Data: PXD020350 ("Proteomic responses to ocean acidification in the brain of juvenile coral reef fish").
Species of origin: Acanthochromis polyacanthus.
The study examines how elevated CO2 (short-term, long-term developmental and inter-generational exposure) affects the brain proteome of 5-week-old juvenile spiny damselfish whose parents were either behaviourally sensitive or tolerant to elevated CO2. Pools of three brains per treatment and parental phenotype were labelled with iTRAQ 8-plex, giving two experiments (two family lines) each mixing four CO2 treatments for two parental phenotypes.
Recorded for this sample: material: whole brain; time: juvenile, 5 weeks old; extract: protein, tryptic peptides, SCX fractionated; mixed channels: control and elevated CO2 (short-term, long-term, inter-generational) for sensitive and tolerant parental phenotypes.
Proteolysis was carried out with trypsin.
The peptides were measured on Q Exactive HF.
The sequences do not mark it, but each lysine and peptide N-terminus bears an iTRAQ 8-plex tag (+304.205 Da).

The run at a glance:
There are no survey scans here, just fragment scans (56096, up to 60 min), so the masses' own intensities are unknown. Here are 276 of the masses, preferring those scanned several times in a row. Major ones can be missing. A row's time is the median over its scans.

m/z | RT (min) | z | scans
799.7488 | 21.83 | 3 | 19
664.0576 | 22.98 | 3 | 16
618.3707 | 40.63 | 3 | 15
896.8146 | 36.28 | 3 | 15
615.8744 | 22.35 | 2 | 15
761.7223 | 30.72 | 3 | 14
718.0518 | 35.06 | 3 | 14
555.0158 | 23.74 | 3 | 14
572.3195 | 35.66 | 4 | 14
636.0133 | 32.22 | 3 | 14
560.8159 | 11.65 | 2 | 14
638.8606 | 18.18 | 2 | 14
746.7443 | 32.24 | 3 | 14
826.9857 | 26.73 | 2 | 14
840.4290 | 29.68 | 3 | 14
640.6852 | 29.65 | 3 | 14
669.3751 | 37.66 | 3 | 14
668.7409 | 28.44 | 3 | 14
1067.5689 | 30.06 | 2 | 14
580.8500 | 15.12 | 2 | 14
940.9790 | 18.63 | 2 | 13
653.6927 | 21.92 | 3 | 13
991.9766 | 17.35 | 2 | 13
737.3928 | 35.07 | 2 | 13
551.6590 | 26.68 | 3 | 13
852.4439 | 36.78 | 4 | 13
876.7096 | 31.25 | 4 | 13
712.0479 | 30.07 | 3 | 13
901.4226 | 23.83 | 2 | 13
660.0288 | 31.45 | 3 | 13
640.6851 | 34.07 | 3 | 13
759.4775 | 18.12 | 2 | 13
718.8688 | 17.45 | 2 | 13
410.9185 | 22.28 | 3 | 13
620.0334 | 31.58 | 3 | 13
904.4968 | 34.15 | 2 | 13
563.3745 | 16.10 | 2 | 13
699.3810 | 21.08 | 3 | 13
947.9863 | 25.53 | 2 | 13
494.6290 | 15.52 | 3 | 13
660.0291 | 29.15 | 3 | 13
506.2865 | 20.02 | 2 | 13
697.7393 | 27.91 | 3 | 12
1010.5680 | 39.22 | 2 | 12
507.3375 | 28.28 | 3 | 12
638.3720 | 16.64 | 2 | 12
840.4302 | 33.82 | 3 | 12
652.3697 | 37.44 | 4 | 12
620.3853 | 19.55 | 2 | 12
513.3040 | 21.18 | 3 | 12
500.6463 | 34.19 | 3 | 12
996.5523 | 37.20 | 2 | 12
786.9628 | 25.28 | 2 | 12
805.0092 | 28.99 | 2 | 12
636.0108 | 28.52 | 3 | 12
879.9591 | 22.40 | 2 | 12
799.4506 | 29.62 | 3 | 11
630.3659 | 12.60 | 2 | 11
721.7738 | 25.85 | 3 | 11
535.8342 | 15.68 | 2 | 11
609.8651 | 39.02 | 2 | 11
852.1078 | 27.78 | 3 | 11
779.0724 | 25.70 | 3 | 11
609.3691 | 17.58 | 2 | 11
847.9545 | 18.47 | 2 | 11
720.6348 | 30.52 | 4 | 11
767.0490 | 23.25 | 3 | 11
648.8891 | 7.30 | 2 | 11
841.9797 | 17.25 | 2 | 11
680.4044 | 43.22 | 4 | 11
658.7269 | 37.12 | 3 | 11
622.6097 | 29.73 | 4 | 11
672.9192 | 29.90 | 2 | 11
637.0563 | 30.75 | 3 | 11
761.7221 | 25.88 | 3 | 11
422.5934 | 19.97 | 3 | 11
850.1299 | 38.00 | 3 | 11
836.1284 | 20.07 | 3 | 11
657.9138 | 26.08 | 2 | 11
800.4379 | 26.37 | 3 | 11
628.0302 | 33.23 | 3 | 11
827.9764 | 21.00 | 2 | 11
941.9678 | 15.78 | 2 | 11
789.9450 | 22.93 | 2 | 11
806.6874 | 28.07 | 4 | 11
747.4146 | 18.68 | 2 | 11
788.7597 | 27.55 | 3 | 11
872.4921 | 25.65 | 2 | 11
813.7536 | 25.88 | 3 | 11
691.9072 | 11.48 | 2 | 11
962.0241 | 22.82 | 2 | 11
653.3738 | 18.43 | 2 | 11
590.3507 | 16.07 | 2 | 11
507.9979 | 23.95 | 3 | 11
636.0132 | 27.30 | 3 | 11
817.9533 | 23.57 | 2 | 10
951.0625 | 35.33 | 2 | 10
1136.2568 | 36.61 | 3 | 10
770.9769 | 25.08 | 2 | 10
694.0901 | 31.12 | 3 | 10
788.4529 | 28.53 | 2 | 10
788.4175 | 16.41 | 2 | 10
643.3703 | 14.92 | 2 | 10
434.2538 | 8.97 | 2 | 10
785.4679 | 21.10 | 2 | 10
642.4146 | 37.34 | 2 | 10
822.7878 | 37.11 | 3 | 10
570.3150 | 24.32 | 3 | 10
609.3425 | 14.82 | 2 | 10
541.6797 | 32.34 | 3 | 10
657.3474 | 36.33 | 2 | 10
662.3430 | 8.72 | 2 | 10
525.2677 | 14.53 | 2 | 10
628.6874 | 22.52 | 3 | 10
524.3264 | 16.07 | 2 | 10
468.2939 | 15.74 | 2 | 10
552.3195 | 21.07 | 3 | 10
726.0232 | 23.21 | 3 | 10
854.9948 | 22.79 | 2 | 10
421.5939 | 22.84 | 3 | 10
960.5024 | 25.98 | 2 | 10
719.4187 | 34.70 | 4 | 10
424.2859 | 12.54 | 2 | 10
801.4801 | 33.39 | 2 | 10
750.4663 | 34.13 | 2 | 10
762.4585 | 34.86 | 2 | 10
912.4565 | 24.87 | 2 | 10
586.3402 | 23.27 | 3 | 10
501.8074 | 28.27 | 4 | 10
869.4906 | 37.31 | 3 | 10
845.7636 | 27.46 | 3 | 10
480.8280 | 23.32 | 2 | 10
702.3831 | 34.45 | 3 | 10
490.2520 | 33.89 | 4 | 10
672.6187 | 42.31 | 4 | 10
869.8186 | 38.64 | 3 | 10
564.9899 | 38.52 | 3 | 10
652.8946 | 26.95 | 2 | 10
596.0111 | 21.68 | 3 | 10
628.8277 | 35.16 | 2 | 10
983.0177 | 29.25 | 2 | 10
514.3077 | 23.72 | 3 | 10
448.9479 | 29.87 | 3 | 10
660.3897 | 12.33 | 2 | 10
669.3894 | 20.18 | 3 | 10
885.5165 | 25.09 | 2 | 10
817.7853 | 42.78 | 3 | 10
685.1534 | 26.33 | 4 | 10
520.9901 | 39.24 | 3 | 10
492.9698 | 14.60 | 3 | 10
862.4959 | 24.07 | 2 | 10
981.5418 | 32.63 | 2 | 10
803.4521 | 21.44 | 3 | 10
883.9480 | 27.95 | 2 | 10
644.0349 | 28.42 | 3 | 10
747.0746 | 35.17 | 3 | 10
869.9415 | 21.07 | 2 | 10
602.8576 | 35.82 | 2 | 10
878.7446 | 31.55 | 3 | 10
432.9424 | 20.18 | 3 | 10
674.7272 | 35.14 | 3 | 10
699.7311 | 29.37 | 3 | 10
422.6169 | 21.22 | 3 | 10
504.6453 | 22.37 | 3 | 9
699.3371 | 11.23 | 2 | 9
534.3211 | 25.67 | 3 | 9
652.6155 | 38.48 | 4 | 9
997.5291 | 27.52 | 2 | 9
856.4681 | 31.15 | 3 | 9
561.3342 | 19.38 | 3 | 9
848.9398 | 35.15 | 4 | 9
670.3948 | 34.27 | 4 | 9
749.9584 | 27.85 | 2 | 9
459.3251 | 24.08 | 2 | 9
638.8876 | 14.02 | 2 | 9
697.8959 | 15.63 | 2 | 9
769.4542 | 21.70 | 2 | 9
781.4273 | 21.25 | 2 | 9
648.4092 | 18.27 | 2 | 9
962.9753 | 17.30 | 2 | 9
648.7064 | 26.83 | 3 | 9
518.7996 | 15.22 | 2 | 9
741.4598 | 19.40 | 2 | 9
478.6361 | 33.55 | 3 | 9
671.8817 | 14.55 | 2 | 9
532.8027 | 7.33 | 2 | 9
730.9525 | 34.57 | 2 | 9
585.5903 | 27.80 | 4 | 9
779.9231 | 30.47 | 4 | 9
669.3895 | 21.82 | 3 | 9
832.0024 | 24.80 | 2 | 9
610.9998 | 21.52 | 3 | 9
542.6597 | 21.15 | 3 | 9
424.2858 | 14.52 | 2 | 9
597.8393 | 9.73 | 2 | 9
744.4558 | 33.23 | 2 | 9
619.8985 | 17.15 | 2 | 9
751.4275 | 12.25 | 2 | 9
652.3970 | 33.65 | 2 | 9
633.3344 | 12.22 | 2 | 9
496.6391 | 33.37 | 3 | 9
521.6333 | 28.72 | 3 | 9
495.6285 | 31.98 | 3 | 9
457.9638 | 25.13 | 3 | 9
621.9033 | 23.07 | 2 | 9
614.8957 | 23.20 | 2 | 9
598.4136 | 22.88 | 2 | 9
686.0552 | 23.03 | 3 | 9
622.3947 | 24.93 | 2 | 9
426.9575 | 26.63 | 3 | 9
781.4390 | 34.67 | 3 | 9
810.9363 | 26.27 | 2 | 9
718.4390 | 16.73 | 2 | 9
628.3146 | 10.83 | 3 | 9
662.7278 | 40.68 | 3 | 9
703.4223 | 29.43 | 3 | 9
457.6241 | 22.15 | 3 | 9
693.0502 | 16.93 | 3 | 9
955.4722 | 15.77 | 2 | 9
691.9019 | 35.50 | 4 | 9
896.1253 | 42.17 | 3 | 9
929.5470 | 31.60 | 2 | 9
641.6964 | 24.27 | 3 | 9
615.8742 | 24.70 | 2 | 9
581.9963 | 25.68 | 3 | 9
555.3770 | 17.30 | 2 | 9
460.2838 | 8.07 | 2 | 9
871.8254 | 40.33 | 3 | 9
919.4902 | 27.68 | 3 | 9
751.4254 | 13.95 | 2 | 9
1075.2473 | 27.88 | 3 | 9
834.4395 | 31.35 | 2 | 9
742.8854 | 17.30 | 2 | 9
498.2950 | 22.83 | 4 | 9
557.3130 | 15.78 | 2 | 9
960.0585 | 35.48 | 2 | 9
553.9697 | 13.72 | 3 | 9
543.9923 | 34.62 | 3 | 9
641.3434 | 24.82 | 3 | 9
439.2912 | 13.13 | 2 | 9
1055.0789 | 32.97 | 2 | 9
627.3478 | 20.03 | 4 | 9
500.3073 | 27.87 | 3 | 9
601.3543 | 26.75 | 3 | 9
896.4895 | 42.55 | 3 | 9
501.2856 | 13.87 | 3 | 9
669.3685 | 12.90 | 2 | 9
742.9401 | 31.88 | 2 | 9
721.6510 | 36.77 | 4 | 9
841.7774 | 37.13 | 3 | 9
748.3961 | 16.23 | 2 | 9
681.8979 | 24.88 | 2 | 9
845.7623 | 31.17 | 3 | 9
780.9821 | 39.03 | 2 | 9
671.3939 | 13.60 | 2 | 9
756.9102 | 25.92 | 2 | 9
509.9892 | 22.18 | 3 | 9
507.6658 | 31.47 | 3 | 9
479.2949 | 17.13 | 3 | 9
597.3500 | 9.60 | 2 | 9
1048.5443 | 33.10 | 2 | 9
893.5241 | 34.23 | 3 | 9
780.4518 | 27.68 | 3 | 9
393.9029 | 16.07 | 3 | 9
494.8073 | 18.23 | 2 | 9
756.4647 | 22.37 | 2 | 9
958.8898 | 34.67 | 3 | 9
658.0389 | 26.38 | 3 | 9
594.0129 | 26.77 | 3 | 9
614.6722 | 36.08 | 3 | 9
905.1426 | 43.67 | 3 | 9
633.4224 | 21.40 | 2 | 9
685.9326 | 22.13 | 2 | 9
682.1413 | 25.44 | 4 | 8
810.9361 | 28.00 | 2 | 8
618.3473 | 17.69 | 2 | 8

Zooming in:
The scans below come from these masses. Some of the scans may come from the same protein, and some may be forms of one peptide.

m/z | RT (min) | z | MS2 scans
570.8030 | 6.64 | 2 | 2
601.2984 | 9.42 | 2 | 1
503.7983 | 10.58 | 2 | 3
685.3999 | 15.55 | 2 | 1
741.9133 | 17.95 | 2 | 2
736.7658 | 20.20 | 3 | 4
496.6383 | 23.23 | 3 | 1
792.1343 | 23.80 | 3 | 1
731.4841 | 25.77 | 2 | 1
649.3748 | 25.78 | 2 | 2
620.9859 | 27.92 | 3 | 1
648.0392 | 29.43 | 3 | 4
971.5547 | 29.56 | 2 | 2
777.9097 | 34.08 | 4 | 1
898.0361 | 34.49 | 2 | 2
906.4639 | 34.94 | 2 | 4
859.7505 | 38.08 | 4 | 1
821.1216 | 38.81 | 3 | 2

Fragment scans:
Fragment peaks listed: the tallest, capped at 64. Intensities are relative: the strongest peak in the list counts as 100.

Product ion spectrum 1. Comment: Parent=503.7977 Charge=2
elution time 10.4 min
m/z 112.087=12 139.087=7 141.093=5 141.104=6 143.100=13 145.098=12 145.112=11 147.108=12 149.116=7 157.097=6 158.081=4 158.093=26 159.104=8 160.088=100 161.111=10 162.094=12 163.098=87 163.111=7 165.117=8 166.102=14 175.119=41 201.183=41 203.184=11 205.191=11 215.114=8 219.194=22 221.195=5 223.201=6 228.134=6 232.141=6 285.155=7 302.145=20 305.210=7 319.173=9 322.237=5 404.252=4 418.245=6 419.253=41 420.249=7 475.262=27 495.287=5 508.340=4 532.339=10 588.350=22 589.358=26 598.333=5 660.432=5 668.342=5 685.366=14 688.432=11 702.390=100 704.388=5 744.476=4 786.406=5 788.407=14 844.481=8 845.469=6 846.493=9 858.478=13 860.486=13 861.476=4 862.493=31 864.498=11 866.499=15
Sequence: NLGVSGR, probability 99%
Protein: Cytoplasmic dynein 1 heavy chain 1 (A0A3Q1GM75)
Fragment ions: imm. R-NH3 = 112.087; y1-NH3+ = 158.093; y1+ = 175.119; y2-NH3+ = 215.114; y2+ = 232.141; y3-NH3+ = 302.145; y3+ = 319.173; y4+ = 418.245; b1+ = 419.253; y5+ = 475.262; precursor-NH3++ = 495.287; b2+ = 532.339; y6+ = 588.350; b3+ = 589.358; a4+ = 660.432; b4+ = 688.432

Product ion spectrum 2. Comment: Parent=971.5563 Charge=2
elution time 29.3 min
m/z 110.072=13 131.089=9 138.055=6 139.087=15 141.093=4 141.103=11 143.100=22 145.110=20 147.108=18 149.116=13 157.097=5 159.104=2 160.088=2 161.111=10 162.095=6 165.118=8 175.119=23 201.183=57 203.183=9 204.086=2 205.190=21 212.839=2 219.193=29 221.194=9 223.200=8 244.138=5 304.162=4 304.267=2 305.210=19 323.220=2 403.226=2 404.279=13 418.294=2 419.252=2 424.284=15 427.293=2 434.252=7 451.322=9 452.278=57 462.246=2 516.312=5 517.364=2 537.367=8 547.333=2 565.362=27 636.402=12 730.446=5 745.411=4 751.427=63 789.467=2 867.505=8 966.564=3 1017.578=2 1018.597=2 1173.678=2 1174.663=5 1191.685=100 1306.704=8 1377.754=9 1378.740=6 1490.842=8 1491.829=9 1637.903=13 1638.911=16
Sequence: FLADPQVHTILVER, probability 99%
Protein: Cytoplasmic dynein 1 heavy chain 1 (A0A3Q1GM75)
Fragment ions: imm. H = 110.072; y1+ = 175.119; y2+ = 304.162; intact tag = 305.210; y3+ = 403.226; a1+ = 424.284; internal-TILV = 427.293; y7++ = 434.252; b1+ = 452.278; internal-PQVH = 462.246; y4+ = 516.312; a2+ = 537.367; b2+ = 565.362; b3+ = 636.402; y6+ = 730.446; b4+ = 751.427; y7+ = 867.505; y8+ = 966.564; y10-H2O+ = 1173.678; y10-NH3+ = 1174.663; y10+ = 1191.685; y11+ = 1306.704; y12+ = 1377.754; y13+ = 1490.842

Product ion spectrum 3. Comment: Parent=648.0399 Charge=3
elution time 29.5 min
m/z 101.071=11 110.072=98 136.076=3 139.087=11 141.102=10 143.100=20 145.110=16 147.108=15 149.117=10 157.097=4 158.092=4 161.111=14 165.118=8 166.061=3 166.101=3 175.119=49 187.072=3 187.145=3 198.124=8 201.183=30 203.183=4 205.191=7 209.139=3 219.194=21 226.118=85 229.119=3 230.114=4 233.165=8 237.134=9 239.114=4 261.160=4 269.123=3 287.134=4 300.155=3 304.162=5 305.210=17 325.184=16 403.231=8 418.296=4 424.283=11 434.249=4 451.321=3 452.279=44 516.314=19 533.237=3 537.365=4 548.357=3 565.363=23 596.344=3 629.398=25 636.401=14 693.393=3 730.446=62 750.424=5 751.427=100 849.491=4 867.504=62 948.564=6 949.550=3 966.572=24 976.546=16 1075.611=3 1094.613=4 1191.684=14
Same neutral mass as scan 2, in a different charge state and at about the same time. Shared peaks include that scan's y2+, y3+, y4+, y6+, y7+, y7++, y8+ and y10+.
Sequence: FLADPQVHTILVER, probability 99%
Protein: Cytoplasmic dynein 1 heavy chain 1 (A0A3Q1GM75)
Fragment ions: imm. Q = 101.071; imm. H = 110.072; y1-NH3+ = 158.092; y1+ = 175.119; internal-AD = 187.072; internal-PQ-CO = 198.124; internal-VH-CO = 209.139; internal-PQ = 226.118; internal-VE = 229.119; internal-VH = 237.134; internal-HT = 239.114; y2-NH3+ = 287.134; internal-LAD = 300.155; y2+ = 304.162; intact tag = 305.210; internal-PQV = 325.184; y3+ = 403.231; a1+ = 424.283; y7++ = 434.249; b1+ = 452.279; y4+ = 516.314; a2+ = 537.365; b2+ = 565.363; y10++ = 596.344; y5+ = 629.398; b3+ = 636.401; y6+ = 730.446; b4+ = 751.427; y7-H2O+ = 849.491; y7+ = 867.504; y8-H2O+ = 948.564; y8-NH3+ = 949.550; y8+ = 966.572; b6+ = 976.546; b7+ = 1075.611; y10+ = 1191.684

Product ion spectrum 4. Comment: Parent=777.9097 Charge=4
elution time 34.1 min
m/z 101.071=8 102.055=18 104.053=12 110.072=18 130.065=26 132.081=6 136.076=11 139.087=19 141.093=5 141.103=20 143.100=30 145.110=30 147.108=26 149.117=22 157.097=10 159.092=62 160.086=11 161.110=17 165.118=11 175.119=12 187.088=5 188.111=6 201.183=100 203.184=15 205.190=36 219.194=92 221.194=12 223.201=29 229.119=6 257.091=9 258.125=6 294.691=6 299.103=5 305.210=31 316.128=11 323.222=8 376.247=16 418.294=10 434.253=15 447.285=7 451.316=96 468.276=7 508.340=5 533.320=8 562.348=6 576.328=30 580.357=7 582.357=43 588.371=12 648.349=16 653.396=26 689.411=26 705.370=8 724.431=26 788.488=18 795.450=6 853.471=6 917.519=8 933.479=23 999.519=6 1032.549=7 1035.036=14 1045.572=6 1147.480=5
Sequence: EVDGLDVSKEGMEAWEAAMK selected as M+1, probability 99%
Protein: Cytoplasmic dynein 1 heavy chain 1 (A0A3Q1GM75)
Fragment ions: imm. E = 102.055; imm. M = 104.053; imm. W = 159.092; intact tag = 305.210; b1+ = 434.253; y1+ = 451.316; b2+ = 533.320; y2+ = 582.357; b3+ = 648.349; y3+ = 653.396; b4+ = 705.370; y4+ = 724.431; y5+ = 853.471; b6+ = 933.479; b13++ = 999.519; b7+ = 1032.549; b14++ = 1035.036

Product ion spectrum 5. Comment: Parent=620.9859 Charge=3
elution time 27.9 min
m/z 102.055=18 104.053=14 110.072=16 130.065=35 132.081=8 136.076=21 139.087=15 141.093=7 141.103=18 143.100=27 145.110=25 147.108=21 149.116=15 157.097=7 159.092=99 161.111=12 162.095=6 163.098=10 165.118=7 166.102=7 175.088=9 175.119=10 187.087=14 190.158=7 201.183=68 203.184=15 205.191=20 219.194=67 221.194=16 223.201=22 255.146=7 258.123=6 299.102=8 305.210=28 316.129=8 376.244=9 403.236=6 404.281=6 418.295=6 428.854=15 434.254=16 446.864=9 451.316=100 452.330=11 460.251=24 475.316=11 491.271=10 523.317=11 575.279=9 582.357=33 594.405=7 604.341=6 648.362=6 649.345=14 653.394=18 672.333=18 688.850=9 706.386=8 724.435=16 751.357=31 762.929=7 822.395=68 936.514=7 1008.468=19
Sequence: EGMEAWEAAMK, probability 99%
Protein: Cytoplasmic dynein 1 heavy chain 1 (A0A3Q1GM75)
Fragment ions: imm. E = 102.055; imm. M = 104.053; imm. W = 159.092; intact tag = 305.210; b1+ = 434.254; y1+ = 451.316; b2+ = 491.271; y2+ = 582.357; y3+ = 653.394; y4+ = 724.435; b4+ = 751.357; b5+ = 822.395; b6+ = 1008.468
Probably co-isolated: AGSQLAAAEHGIIIVAPDTSPR, 4+, precursor 620.35. Ions: y1+ = 175.119; y4+ = 460.251; y5+ = 575.279; b4+ = 648.362; y6+ = 672.333

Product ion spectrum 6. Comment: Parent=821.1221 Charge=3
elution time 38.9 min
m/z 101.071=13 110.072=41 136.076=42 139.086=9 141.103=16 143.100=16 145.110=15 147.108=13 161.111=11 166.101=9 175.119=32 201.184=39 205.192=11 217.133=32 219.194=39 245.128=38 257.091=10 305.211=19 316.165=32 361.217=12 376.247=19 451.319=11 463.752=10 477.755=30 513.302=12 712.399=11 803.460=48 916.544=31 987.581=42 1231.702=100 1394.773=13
Sequence: AHQANQLYPFAISLIESVR, probability 99%
Protein: Cytoplasmic dynein 1 heavy chain 1 (A0A3Q1GM75)
Fragment ions: imm. Q = 101.071; imm. H = 110.072; imm. Y = 136.076; y1+ = 175.119; internal-PF-CO = 217.133; internal-PF = 245.128; intact tag = 305.211; internal-PFA = 316.165; y3+ = 361.217; b1+ = 376.247; b6++ = 477.755; b2+ = 513.302; b4+ = 712.399; y7+ = 803.460; y8+ = 916.544; y9+ = 987.581; y11+ = 1231.702; y12+ = 1394.773

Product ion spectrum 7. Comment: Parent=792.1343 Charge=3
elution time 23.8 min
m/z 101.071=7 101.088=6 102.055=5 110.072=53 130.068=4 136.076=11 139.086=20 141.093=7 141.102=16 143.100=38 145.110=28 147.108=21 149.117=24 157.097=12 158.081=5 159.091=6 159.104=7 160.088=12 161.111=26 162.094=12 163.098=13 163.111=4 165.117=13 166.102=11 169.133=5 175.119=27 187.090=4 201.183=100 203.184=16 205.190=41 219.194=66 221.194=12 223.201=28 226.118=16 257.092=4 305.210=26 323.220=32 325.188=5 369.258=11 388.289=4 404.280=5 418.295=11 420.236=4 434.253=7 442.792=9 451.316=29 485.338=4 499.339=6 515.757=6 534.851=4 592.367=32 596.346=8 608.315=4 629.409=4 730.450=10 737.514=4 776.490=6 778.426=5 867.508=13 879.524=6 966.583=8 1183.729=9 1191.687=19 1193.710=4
Compared with scan 2, this peptide measures about 432.28 Da heavier. Recurring here: scan 2's y1+, y6+, y7+, y7++, y8+ and y10+. Moved by the same mass: scan 2's b4+ to 1183.729 (b5+ here).
Sequence: KFLADPQVHTILVER, probability 90%
Protein: Cytoplasmic dynein 1 heavy chain 1 (A0A3Q1GM75)
Fragment ions: imm. Q = 101.071; imm. E = 102.055; imm. H = 110.072; y1+ = 175.119; internal-PQV = 325.188; b1++ = 369.258; y7++ = 434.253; b2++ = 442.792; b3++ = 499.339; b4++ = 534.851; b5++ = 592.367; y10++ = 596.346; y5+ = 629.409; y6+ = 730.450; b1+ = 737.514; y7+ = 867.508; y8+ = 966.583; b5+ = 1183.729; y10+ = 1191.687

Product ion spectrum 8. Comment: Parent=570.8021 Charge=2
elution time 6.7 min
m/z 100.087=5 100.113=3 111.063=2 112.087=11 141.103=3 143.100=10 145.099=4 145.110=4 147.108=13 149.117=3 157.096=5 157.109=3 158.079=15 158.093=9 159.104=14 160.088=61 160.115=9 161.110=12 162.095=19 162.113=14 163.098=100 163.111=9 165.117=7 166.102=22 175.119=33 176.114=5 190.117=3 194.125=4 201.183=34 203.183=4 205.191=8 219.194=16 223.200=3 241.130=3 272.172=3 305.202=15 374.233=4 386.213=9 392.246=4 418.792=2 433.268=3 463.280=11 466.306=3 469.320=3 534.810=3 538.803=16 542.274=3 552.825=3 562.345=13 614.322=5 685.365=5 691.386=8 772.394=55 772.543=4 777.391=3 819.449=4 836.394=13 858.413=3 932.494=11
Sequence: SAVEQM[+15.9949]R, probability 90%
Protein: Cytoplasmic dynein 1 heavy chain 1 (A0A3Q1GM75)
Fragment ions: imm. R-NH3 = 112.087; y1-H2O+ = 157.109; y1-NH3+ = 158.093; y1+ = 175.119; y3-CH4SO+ = 386.213; b1+ = 392.246; b2+ = 463.280; precursor-CH4SO++ = 538.803; b3+ = 562.345; y5-CH4SO+ = 614.322; y6-CH4SO+ = 685.365; b4+ = 691.386; b5+ = 819.449

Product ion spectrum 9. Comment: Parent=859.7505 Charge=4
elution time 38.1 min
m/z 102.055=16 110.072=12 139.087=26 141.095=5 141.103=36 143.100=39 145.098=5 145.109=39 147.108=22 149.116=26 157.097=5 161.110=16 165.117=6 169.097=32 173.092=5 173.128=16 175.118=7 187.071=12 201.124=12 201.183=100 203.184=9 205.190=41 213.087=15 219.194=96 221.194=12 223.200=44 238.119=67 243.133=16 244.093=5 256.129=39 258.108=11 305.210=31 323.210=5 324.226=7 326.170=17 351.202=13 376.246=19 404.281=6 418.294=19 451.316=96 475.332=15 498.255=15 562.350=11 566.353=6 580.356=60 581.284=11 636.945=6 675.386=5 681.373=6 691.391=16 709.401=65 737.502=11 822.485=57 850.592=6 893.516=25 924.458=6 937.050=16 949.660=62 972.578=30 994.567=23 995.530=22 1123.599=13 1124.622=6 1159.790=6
Sequence: KLVPLLLEDGGEAPASLETALEEK selected as M+1, probability 99%
Protein: Cytoplasmic dynein 1 heavy chain 1 (A0A3Q1GM75)
Fragment ions: imm. E = 102.055; internal-PAS-H2O = 238.119; internal-GGE = 244.093; internal-PAS = 256.129; internal-GEA = 258.108; intact tag = 305.210; internal-PLL = 324.226; y1+ = 451.316; b3++ = 475.332; internal-PASLE = 498.255; y2-H2O+ = 562.350; internal-PLLLE = 566.353; y2+ = 580.356; b6++ = 636.945; internal-PLLLED = 681.373; y3-H2O+ = 691.391; y3+ = 709.401; b1+ = 737.502; y4+ = 822.485; b2+ = 850.592; y5+ = 893.516; b12++ = 937.050; b3+ = 949.660; b13++ = 972.578; y6+ = 994.567; y7+ = 1123.599; b5+ = 1159.790

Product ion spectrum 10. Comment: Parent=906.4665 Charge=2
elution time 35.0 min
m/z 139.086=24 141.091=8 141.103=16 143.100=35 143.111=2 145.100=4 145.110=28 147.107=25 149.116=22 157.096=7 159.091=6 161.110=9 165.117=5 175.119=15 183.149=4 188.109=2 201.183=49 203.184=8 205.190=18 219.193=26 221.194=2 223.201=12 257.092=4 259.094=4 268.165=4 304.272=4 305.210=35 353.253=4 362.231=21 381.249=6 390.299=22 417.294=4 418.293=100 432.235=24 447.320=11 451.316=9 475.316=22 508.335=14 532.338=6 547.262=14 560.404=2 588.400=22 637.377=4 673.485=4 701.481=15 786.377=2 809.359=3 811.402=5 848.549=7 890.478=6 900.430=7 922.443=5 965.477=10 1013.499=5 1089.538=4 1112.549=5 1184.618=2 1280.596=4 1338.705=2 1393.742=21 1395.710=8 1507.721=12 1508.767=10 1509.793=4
Sequence: LNTQEIFDDWAR, probability 99%
Protein: Cytoplasmic dynein 1 heavy chain 1 (A0A3Q1GM75)
Fragment ions: imm. W = 159.091; y1+ = 175.119; intact tag = 305.210; a1+ = 390.299; b1+ = 418.293; y3+ = 432.235; b2+ = 532.338; y4+ = 547.262; y6+ = 809.359; b5+ = 890.478; y7+ = 922.443; y10+ = 1280.596

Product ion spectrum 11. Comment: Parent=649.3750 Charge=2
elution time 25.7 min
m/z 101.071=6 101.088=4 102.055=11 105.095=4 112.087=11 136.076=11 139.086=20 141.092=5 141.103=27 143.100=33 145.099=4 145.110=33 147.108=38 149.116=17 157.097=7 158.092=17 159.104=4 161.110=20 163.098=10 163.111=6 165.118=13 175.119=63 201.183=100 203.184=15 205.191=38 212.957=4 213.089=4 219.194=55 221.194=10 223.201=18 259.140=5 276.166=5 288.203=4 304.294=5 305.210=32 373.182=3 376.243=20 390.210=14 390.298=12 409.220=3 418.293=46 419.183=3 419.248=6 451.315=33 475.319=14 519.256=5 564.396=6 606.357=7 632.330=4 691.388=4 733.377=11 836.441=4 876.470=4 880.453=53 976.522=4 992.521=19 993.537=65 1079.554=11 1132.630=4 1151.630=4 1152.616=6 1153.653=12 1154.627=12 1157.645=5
Sequence: IFTIENTR, probability 99%
Protein: Cytoplasmic dynein 1 heavy chain 1 (A0A3Q1GM75)
Fragment ions: imm. E = 102.055; imm. R-NH3 = 112.087; y1-NH3+ = 158.092; y1+ = 175.119; y2-NH3+ = 259.140; y2+ = 276.166; intact tag = 305.210; y3-NH3+ = 373.182; y3+ = 390.210; a1+ = 390.298; b1+ = 418.293; y4+ = 519.256; y5+ = 632.330; y6+ = 733.377; y7+ = 880.453

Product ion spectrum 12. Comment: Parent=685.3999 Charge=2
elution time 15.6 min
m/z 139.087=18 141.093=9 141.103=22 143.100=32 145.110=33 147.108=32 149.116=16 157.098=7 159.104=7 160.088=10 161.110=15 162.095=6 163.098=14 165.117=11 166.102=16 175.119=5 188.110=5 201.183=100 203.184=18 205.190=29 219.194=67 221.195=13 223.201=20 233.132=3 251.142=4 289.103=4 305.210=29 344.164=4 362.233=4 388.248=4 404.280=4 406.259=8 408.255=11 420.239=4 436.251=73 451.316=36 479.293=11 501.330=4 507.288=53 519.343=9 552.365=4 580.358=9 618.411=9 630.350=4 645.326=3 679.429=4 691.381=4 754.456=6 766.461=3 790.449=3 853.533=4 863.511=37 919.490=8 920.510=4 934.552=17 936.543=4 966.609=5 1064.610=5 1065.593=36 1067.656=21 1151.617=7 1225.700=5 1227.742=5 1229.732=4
Sequence: MAPSVEK, probability 99%
Protein: Cytoplasmic dynein 1 heavy chain 1 (A0A3Q1GM75)
Fragment ions: intact tag = 305.210; a1+ = 408.255; b1+ = 436.251; y1+ = 451.316; a2+ = 479.293; b2+ = 507.288; y2+ = 580.358; y3+ = 679.429; b4+ = 691.381; y4+ = 766.461; b5+ = 790.449; y5+ = 863.511; b6+ = 919.490; y6+ = 934.552

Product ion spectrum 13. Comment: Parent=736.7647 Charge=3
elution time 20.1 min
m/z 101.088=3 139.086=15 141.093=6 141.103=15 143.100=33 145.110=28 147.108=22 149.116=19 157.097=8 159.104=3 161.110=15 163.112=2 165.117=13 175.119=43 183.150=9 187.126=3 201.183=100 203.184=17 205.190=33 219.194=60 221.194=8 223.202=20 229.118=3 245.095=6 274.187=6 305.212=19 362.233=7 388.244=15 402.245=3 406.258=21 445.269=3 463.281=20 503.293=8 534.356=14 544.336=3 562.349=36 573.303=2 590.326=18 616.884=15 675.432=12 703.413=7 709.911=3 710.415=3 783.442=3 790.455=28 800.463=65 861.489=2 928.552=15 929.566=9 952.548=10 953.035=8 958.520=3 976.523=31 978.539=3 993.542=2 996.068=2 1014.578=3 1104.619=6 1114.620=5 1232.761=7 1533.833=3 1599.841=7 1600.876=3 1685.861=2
Sequence: TGVIDADKPISTQVR, probability 99%
Protein: Cytoplasmic dynein 1 heavy chain 1 (A0A3Q1GM75)
Fragment ions: y1+ = 175.119; y2+ = 274.187; intact tag = 305.212; y3+ = 402.245; b1+ = 406.258; b2-H2O+ = 445.269; b2+ = 463.281; y4+ = 503.293; a3+ = 534.356; b3-H2O+ = 544.336; b3+ = 562.349; y5-NH3+ = 573.303; y5+ = 590.326; y8++ = 616.884; b4+ = 675.432; y6+ = 703.413; y10++ = 709.911; y10++ isotope = 710.415; y7-NH3+ = 783.442; b5+ = 790.455; y7+ = 800.463; b6+ = 861.489; b7-H2O+ = 958.520; b7+ = 976.523; y8+ = 1232.761; y11+ = 1533.833

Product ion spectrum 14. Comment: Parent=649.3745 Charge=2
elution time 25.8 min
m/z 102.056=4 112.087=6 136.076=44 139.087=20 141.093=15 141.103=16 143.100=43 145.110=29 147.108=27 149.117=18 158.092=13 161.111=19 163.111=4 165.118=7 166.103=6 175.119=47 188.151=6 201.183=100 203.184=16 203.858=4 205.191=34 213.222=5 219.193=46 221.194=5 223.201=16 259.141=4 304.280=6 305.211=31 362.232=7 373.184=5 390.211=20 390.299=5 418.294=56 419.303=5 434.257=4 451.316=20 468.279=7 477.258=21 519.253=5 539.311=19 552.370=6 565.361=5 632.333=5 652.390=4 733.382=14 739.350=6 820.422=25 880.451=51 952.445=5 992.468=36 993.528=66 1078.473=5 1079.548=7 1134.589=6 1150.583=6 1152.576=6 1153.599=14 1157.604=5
Same precursor as scan 11 and at about the same time. Shared peaks include scan 11's b1+, y1+, y3+, y4+, y5+, y6+ and y7+.
Sequence: IFTIENTR, probability 99%
Protein: Cytoplasmic dynein 1 heavy chain 1 (A0A3Q1GM75)
Fragment ions: imm. E = 102.056; imm. R-NH3 = 112.087; y1-NH3+ = 158.092; y1+ = 175.119; y2-NH3+ = 259.141; intact tag = 305.211; y3-NH3+ = 373.184; y3+ = 390.211; a1+ = 390.299; b1+ = 418.294; y4+ = 519.253; b2+ = 565.361; y5+ = 632.333; y6+ = 733.382; y7+ = 880.451

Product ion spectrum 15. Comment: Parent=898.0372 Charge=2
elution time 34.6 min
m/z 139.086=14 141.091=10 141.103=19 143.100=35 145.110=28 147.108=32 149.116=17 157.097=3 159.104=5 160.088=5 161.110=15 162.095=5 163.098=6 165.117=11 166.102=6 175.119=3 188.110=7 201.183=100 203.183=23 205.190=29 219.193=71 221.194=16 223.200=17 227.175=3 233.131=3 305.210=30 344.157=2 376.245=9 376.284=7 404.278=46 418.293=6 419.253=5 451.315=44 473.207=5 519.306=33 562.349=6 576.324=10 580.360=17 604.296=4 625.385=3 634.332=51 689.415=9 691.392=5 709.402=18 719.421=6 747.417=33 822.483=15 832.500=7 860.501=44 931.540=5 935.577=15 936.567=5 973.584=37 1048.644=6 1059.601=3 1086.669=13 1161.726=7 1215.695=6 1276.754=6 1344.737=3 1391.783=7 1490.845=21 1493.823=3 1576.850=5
Sequence: VDDLLLIEEK, probability 99%
Protein: Cytoplasmic dynein 1 heavy chain 1 (A0A3Q1GM75)
Fragment ions: internal-LL = 227.175; intact tag = 305.210; a1+ = 376.284; b1+ = 404.278; y1+ = 451.315; b2+ = 519.306; y2-H2O+ = 562.349; y2+ = 580.360; b3+ = 634.332; y3-H2O+ = 691.392; y3+ = 709.402; a4+ = 719.421; b4+ = 747.417; y4+ = 822.483; a5+ = 832.500; b5+ = 860.501; y5+ = 935.577; b6+ = 973.584; y6+ = 1048.644; b7+ = 1086.669; y7+ = 1161.726; b8+ = 1215.695; y8+ = 1276.754; b9+ = 1344.737; y9+ = 1391.783

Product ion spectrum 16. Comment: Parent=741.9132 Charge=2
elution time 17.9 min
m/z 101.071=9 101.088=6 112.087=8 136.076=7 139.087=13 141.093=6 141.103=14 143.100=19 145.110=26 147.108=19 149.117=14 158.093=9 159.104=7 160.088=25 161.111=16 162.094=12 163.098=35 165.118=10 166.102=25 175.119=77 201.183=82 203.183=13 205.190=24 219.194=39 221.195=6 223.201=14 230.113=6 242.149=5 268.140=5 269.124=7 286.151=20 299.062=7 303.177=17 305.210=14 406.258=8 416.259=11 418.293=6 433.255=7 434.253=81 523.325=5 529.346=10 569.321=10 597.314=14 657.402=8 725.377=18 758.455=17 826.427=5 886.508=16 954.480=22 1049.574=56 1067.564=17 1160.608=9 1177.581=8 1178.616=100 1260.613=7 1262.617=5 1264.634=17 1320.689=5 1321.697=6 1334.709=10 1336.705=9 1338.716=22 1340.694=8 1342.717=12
Sequence: EYQTQLIQR, probability 99%
Protein: Cytoplasmic dynein 1 heavy chain 1 (A0A3Q1GM75)
Fragment ions: imm. Q = 101.071; imm. R-NH3 = 112.087; imm. Y = 136.076; y1-NH3+ = 158.093; y1+ = 175.119; y2-NH3+ = 286.151; y2+ = 303.177; intact tag = 305.210; a1+ = 406.258; y3+ = 416.259; b1+ = 434.253; y4+ = 529.346; a2+ = 569.321; b2+ = 597.314; y5+ = 657.402; b3+ = 725.377; y6+ = 758.455; b4+ = 826.427; y7+ = 886.508; b5+ = 954.480; y8+ = 1049.574; b6+ = 1067.564

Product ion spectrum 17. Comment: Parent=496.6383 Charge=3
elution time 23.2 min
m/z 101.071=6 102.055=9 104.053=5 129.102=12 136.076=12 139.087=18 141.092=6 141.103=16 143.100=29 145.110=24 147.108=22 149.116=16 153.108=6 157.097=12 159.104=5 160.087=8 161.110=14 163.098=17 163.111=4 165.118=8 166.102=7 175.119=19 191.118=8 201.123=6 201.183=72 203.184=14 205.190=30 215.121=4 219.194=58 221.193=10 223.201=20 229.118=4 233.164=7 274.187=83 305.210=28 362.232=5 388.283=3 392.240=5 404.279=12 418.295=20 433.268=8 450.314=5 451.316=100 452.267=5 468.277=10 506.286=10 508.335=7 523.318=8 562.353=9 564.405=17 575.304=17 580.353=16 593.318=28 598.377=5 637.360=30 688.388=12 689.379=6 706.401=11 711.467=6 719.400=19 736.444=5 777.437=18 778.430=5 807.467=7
Sequence: SNSLAFIK, probability 99%
Protein: Cytoplasmic dynein 1 heavy chain 1 (A0A3Q1GM75)
Fragment ions: y2-NH3++ = 274.187; intact tag = 305.210; b1+ = 392.240; y1+ = 451.316; b2+ = 506.286; y2+ = 564.405; b3-H2O+ = 575.304; b3+ = 593.318; b4-H2O+ = 688.388; b4-NH3+ = 689.379; b4+ = 706.401; y3+ = 711.467; b5+ = 777.437

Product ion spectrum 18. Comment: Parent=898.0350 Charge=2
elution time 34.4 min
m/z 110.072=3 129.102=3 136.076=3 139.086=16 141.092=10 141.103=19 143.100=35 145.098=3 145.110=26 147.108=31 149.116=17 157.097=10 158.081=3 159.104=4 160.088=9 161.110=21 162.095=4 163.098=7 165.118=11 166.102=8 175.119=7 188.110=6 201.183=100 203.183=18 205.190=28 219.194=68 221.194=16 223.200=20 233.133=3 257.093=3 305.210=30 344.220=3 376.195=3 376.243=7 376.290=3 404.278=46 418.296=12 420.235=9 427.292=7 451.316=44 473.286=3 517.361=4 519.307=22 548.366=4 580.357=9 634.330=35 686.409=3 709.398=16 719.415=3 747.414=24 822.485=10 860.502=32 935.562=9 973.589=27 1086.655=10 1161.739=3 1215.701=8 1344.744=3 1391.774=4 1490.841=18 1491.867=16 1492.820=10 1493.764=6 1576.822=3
Same precursor as scan 15 and at about the same time. The peaks in common include scan 15's b9+, y1+, y2+, y3+, y4+, y5+, y7+ and y9+.
Sequence: VDDLLLIEEK, probability 99%
Protein: Cytoplasmic dynein 1 heavy chain 1 (A0A3Q1GM75)
Fragment ions: intact tag = 305.210; a1+ = 376.290; b1+ = 404.278; y1+ = 451.316; b2+ = 519.307; y2+ = 580.357; b3+ = 634.330; y3+ = 709.398; a4+ = 719.415; b4+ = 747.414; y4+ = 822.485; b5+ = 860.502; y5+ = 935.562; b6+ = 973.589; b7+ = 1086.655; y7+ = 1161.739; b8+ = 1215.701; b9+ = 1344.744; y9+ = 1391.774

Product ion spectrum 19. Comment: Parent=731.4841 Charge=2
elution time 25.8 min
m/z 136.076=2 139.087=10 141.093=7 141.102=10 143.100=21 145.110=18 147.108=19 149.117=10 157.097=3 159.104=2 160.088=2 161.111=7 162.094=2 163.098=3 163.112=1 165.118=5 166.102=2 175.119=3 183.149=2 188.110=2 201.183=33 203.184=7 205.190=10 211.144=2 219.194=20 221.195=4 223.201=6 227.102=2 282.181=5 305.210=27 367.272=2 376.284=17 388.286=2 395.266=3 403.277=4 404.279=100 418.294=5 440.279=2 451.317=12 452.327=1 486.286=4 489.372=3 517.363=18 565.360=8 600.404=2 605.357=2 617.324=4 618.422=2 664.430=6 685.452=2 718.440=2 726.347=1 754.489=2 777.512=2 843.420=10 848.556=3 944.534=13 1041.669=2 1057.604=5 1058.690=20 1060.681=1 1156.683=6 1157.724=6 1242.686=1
Sequence: VPLAIVNK, probability 99%
Protein: Cytoplasmic dynein 1 heavy chain 1 (A0A3Q1GM75)
Fragment ions: internal-PLA = 282.181; intact tag = 305.210; a1+ = 376.284; internal-PLAI = 395.266; b1+ = 404.279; y1+ = 451.317; y2+ = 565.360; y3+ = 664.430; b4+ = 685.452; y4+ = 777.512; y5+ = 848.556; y7-NH3+ = 1041.669; y7+ = 1058.690

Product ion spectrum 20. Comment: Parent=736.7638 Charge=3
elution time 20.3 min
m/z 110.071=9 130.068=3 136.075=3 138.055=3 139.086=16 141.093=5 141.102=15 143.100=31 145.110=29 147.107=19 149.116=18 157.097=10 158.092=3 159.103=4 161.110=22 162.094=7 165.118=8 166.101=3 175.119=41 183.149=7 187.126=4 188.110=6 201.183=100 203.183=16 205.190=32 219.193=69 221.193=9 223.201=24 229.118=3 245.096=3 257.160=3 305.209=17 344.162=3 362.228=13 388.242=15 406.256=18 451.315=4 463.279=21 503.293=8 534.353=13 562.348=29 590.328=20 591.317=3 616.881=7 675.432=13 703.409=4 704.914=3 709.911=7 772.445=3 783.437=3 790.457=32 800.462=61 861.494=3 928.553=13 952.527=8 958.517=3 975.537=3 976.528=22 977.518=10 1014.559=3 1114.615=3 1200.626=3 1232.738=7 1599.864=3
The same precursor as scan 13 and at about the same time. Recurring here: scan 13's y1+, y4+, y5+, y6+, y7+, y8+, y8++ and y10++.
Sequence: TGVIDADKPISTQVR, probability 99%
Protein: Cytoplasmic dynein 1 heavy chain 1 (A0A3Q1GM75)
Fragment ions: y1-NH3+ = 158.092; y1+ = 175.119; y2-NH3+ = 257.160; intact tag = 305.209; b1+ = 406.256; b2+ = 463.279; y4+ = 503.293; a3+ = 534.353; b3+ = 562.348; y5+ = 590.328; y8++ = 616.881; b4+ = 675.432; y6+ = 703.409; b8++ = 704.914; y10++ = 709.911; b5-H2O+ = 772.445; y7-NH3+ = 783.437; b5+ = 790.457; y7+ = 800.462; b6+ = 861.494; b7-H2O+ = 958.517; b7+ = 976.528; y8+ = 1232.738

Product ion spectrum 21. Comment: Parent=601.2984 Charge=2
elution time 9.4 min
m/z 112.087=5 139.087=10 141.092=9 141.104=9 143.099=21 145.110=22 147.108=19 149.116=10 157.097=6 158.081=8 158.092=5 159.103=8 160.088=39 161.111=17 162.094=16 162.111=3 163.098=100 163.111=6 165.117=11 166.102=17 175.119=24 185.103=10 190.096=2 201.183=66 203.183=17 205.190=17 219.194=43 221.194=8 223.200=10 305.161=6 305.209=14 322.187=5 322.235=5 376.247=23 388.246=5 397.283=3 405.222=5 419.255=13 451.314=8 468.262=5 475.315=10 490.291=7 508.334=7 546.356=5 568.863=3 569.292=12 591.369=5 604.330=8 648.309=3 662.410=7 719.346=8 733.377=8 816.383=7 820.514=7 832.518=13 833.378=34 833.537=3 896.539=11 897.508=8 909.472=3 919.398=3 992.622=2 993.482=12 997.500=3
Sequence: NANEM[+15.9949]FR, probability 90%
Protein: Cytoplasmic dynein 1 heavy chain 1 (A0A3Q1GM75)
Fragment ions: imm. R-NH3 = 112.087; y1-NH3+ = 158.092; y1+ = 175.119; y2-NH3+ = 305.161; intact tag = 305.209; y2+ = 322.187; y3-CH4SO+ = 405.222; b1+ = 419.255; b2+ = 490.291; b3+ = 604.330; y5-CH4SO+ = 648.309; y6-CH4SO+ = 719.346; b4+ = 733.377

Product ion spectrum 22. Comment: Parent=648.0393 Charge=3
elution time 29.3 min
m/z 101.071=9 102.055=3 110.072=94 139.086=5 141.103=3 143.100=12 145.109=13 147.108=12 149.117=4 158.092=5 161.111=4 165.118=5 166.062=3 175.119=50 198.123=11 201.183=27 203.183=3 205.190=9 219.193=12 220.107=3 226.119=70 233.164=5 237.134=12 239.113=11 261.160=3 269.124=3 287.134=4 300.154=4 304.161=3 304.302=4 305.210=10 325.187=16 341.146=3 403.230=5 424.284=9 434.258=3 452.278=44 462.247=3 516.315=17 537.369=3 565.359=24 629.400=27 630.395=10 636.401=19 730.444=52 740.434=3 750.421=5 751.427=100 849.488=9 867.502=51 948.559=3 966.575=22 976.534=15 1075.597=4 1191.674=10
The same precursor as scan 3 and at about the same time. Shared peaks include scan 3's y3+, y4+, y5+, y6+, y7+, y7++, y8+ and y10+.
Sequence: FLADPQVHTILVER, probability 99%
Protein: Cytoplasmic dynein 1 heavy chain 1 (A0A3Q1GM75)
Fragment ions: imm. Q = 101.071; imm. E = 102.055; imm. H = 110.072; y1-NH3+ = 158.092; y1+ = 175.119; internal-PQ-CO = 198.123; internal-PQ = 226.119; internal-VH = 237.134; internal-HT = 239.113; y2-NH3+ = 287.134; internal-LAD = 300.154; y2+ = 304.161; intact tag = 305.210; internal-PQV = 325.187; internal-DPQ = 341.146; y3+ = 403.230; a1+ = 424.284; y7++ = 434.258; b1+ = 452.278; internal-PQVH = 462.247; y4+ = 516.315; a2+ = 537.369; b2+ = 565.359; y5+ = 629.400; b3+ = 636.401; y6+ = 730.444; b4+ = 751.427; y7-H2O+ = 849.488; y7+ = 867.502; y8-H2O+ = 948.559; y8+ = 966.575; b6+ = 976.534; b7+ = 1075.597; y10+ = 1191.674

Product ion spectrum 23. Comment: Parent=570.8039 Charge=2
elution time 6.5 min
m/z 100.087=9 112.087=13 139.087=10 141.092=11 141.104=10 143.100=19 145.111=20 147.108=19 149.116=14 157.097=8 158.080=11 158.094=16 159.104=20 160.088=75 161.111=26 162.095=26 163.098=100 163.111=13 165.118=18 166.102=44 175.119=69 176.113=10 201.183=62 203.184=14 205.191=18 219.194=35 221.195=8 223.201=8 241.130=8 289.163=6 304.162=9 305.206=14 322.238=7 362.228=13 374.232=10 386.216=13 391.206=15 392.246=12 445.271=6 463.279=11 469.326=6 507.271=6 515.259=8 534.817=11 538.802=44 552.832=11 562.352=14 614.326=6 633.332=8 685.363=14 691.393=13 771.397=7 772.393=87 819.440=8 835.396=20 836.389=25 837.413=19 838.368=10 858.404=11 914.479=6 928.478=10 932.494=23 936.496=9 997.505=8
The same precursor as scan 8 and at about the same time. Recurring here: that scan's b1+, b2+, b3+, b4+, b5+ and y1+.
Sequence: SAVEQM[+15.9949]R, probability 90%
Protein: Cytoplasmic dynein 1 heavy chain 1 (A0A3Q1GM75)
Fragment ions: imm. R-NH3 = 112.087; y1-NH3+ = 158.094; y1+ = 175.119; y3-CH4SO+ = 386.216; b1+ = 392.246; b2-H2O+ = 445.271; b2+ = 463.279; y4-CH4SO+ = 515.259; precursor-CH4SO++ = 538.802; b3+ = 562.352; y5-CH4SO+ = 614.326; y6-CH4SO+ = 685.363; b4+ = 691.393; b5+ = 819.440

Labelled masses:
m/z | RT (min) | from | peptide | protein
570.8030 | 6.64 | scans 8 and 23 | SAVEQM[+15.9949]R | Cytoplasmic dynein 1 heavy chain 1 (A0A3Q1GM75)
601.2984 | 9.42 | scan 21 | NANEM[+15.9949]FR | Cytoplasmic dynein 1 heavy chain 1 (A0A3Q1GM75)
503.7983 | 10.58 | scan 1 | NLGVSGR | Cytoplasmic dynein 1 heavy chain 1 (A0A3Q1GM75)
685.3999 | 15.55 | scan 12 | MAPSVEK | Cytoplasmic dynein 1 heavy chain 1 (A0A3Q1GM75)
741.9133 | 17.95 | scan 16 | EYQTQLIQR | Cytoplasmic dynein 1 heavy chain 1 (A0A3Q1GM75)
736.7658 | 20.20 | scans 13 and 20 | TGVIDADKPISTQVR | Cytoplasmic dynein 1 heavy chain 1 (A0A3Q1GM75)
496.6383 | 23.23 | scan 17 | SNSLAFIK | Cytoplasmic dynein 1 heavy chain 1 (A0A3Q1GM75)
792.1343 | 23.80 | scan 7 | KFLADPQVHTILVER | Cytoplasmic dynein 1 heavy chain 1 (A0A3Q1GM75)
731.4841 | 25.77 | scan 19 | VPLAIVNK | Cytoplasmic dynein 1 heavy chain 1 (A0A3Q1GM75)
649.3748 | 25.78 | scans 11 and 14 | IFTIENTR | Cytoplasmic dynein 1 heavy chain 1 (A0A3Q1GM75)
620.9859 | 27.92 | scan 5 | EGMEAWEAAMK | Cytoplasmic dynein 1 heavy chain 1 (A0A3Q1GM75)
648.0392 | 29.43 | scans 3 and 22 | FLADPQVHTILVER | Cytoplasmic dynein 1 heavy chain 1 (A0A3Q1GM75)
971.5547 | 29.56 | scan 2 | FLADPQVHTILVER | Cytoplasmic dynein 1 heavy chain 1 (A0A3Q1GM75)
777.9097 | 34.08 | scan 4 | EVDGLDVSKEGMEAWEAAMK selected as M+1 | Cytoplasmic dynein 1 heavy chain 1 (A0A3Q1GM75)
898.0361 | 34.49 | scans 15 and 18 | VDDLLLIEEK | Cytoplasmic dynein 1 heavy chain 1 (A0A3Q1GM75)
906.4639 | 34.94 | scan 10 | LNTQEIFDDWAR | Cytoplasmic dynein 1 heavy chain 1 (A0A3Q1GM75)
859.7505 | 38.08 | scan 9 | KLVPLLLEDGGEAPASLETALEEK selected as M+1 | Cytoplasmic dynein 1 heavy chain 1 (A0A3Q1GM75)
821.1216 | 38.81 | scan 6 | AHQANQLYPFAISLIESVR | Cytoplasmic dynein 1 heavy chain 1 (A0A3Q1GM75)

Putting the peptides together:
- Scans 1, 2, 3, 4, 5, 6, 7, 8, 9, 10, 11, 12, 13, 14, 15, 16, 17, 18, 19, 20, 21, 22 and 23: 17 peptides of Cytoplasmic dynein 1 heavy chain 1 (A0A3Q1GM75). These scans cover residues 34-79, 111-118, 120-134, 176-182, 530-549, 575-581, 601-609, 691-702, 708-722, 758-784 and 845-854 of its 4612 residues.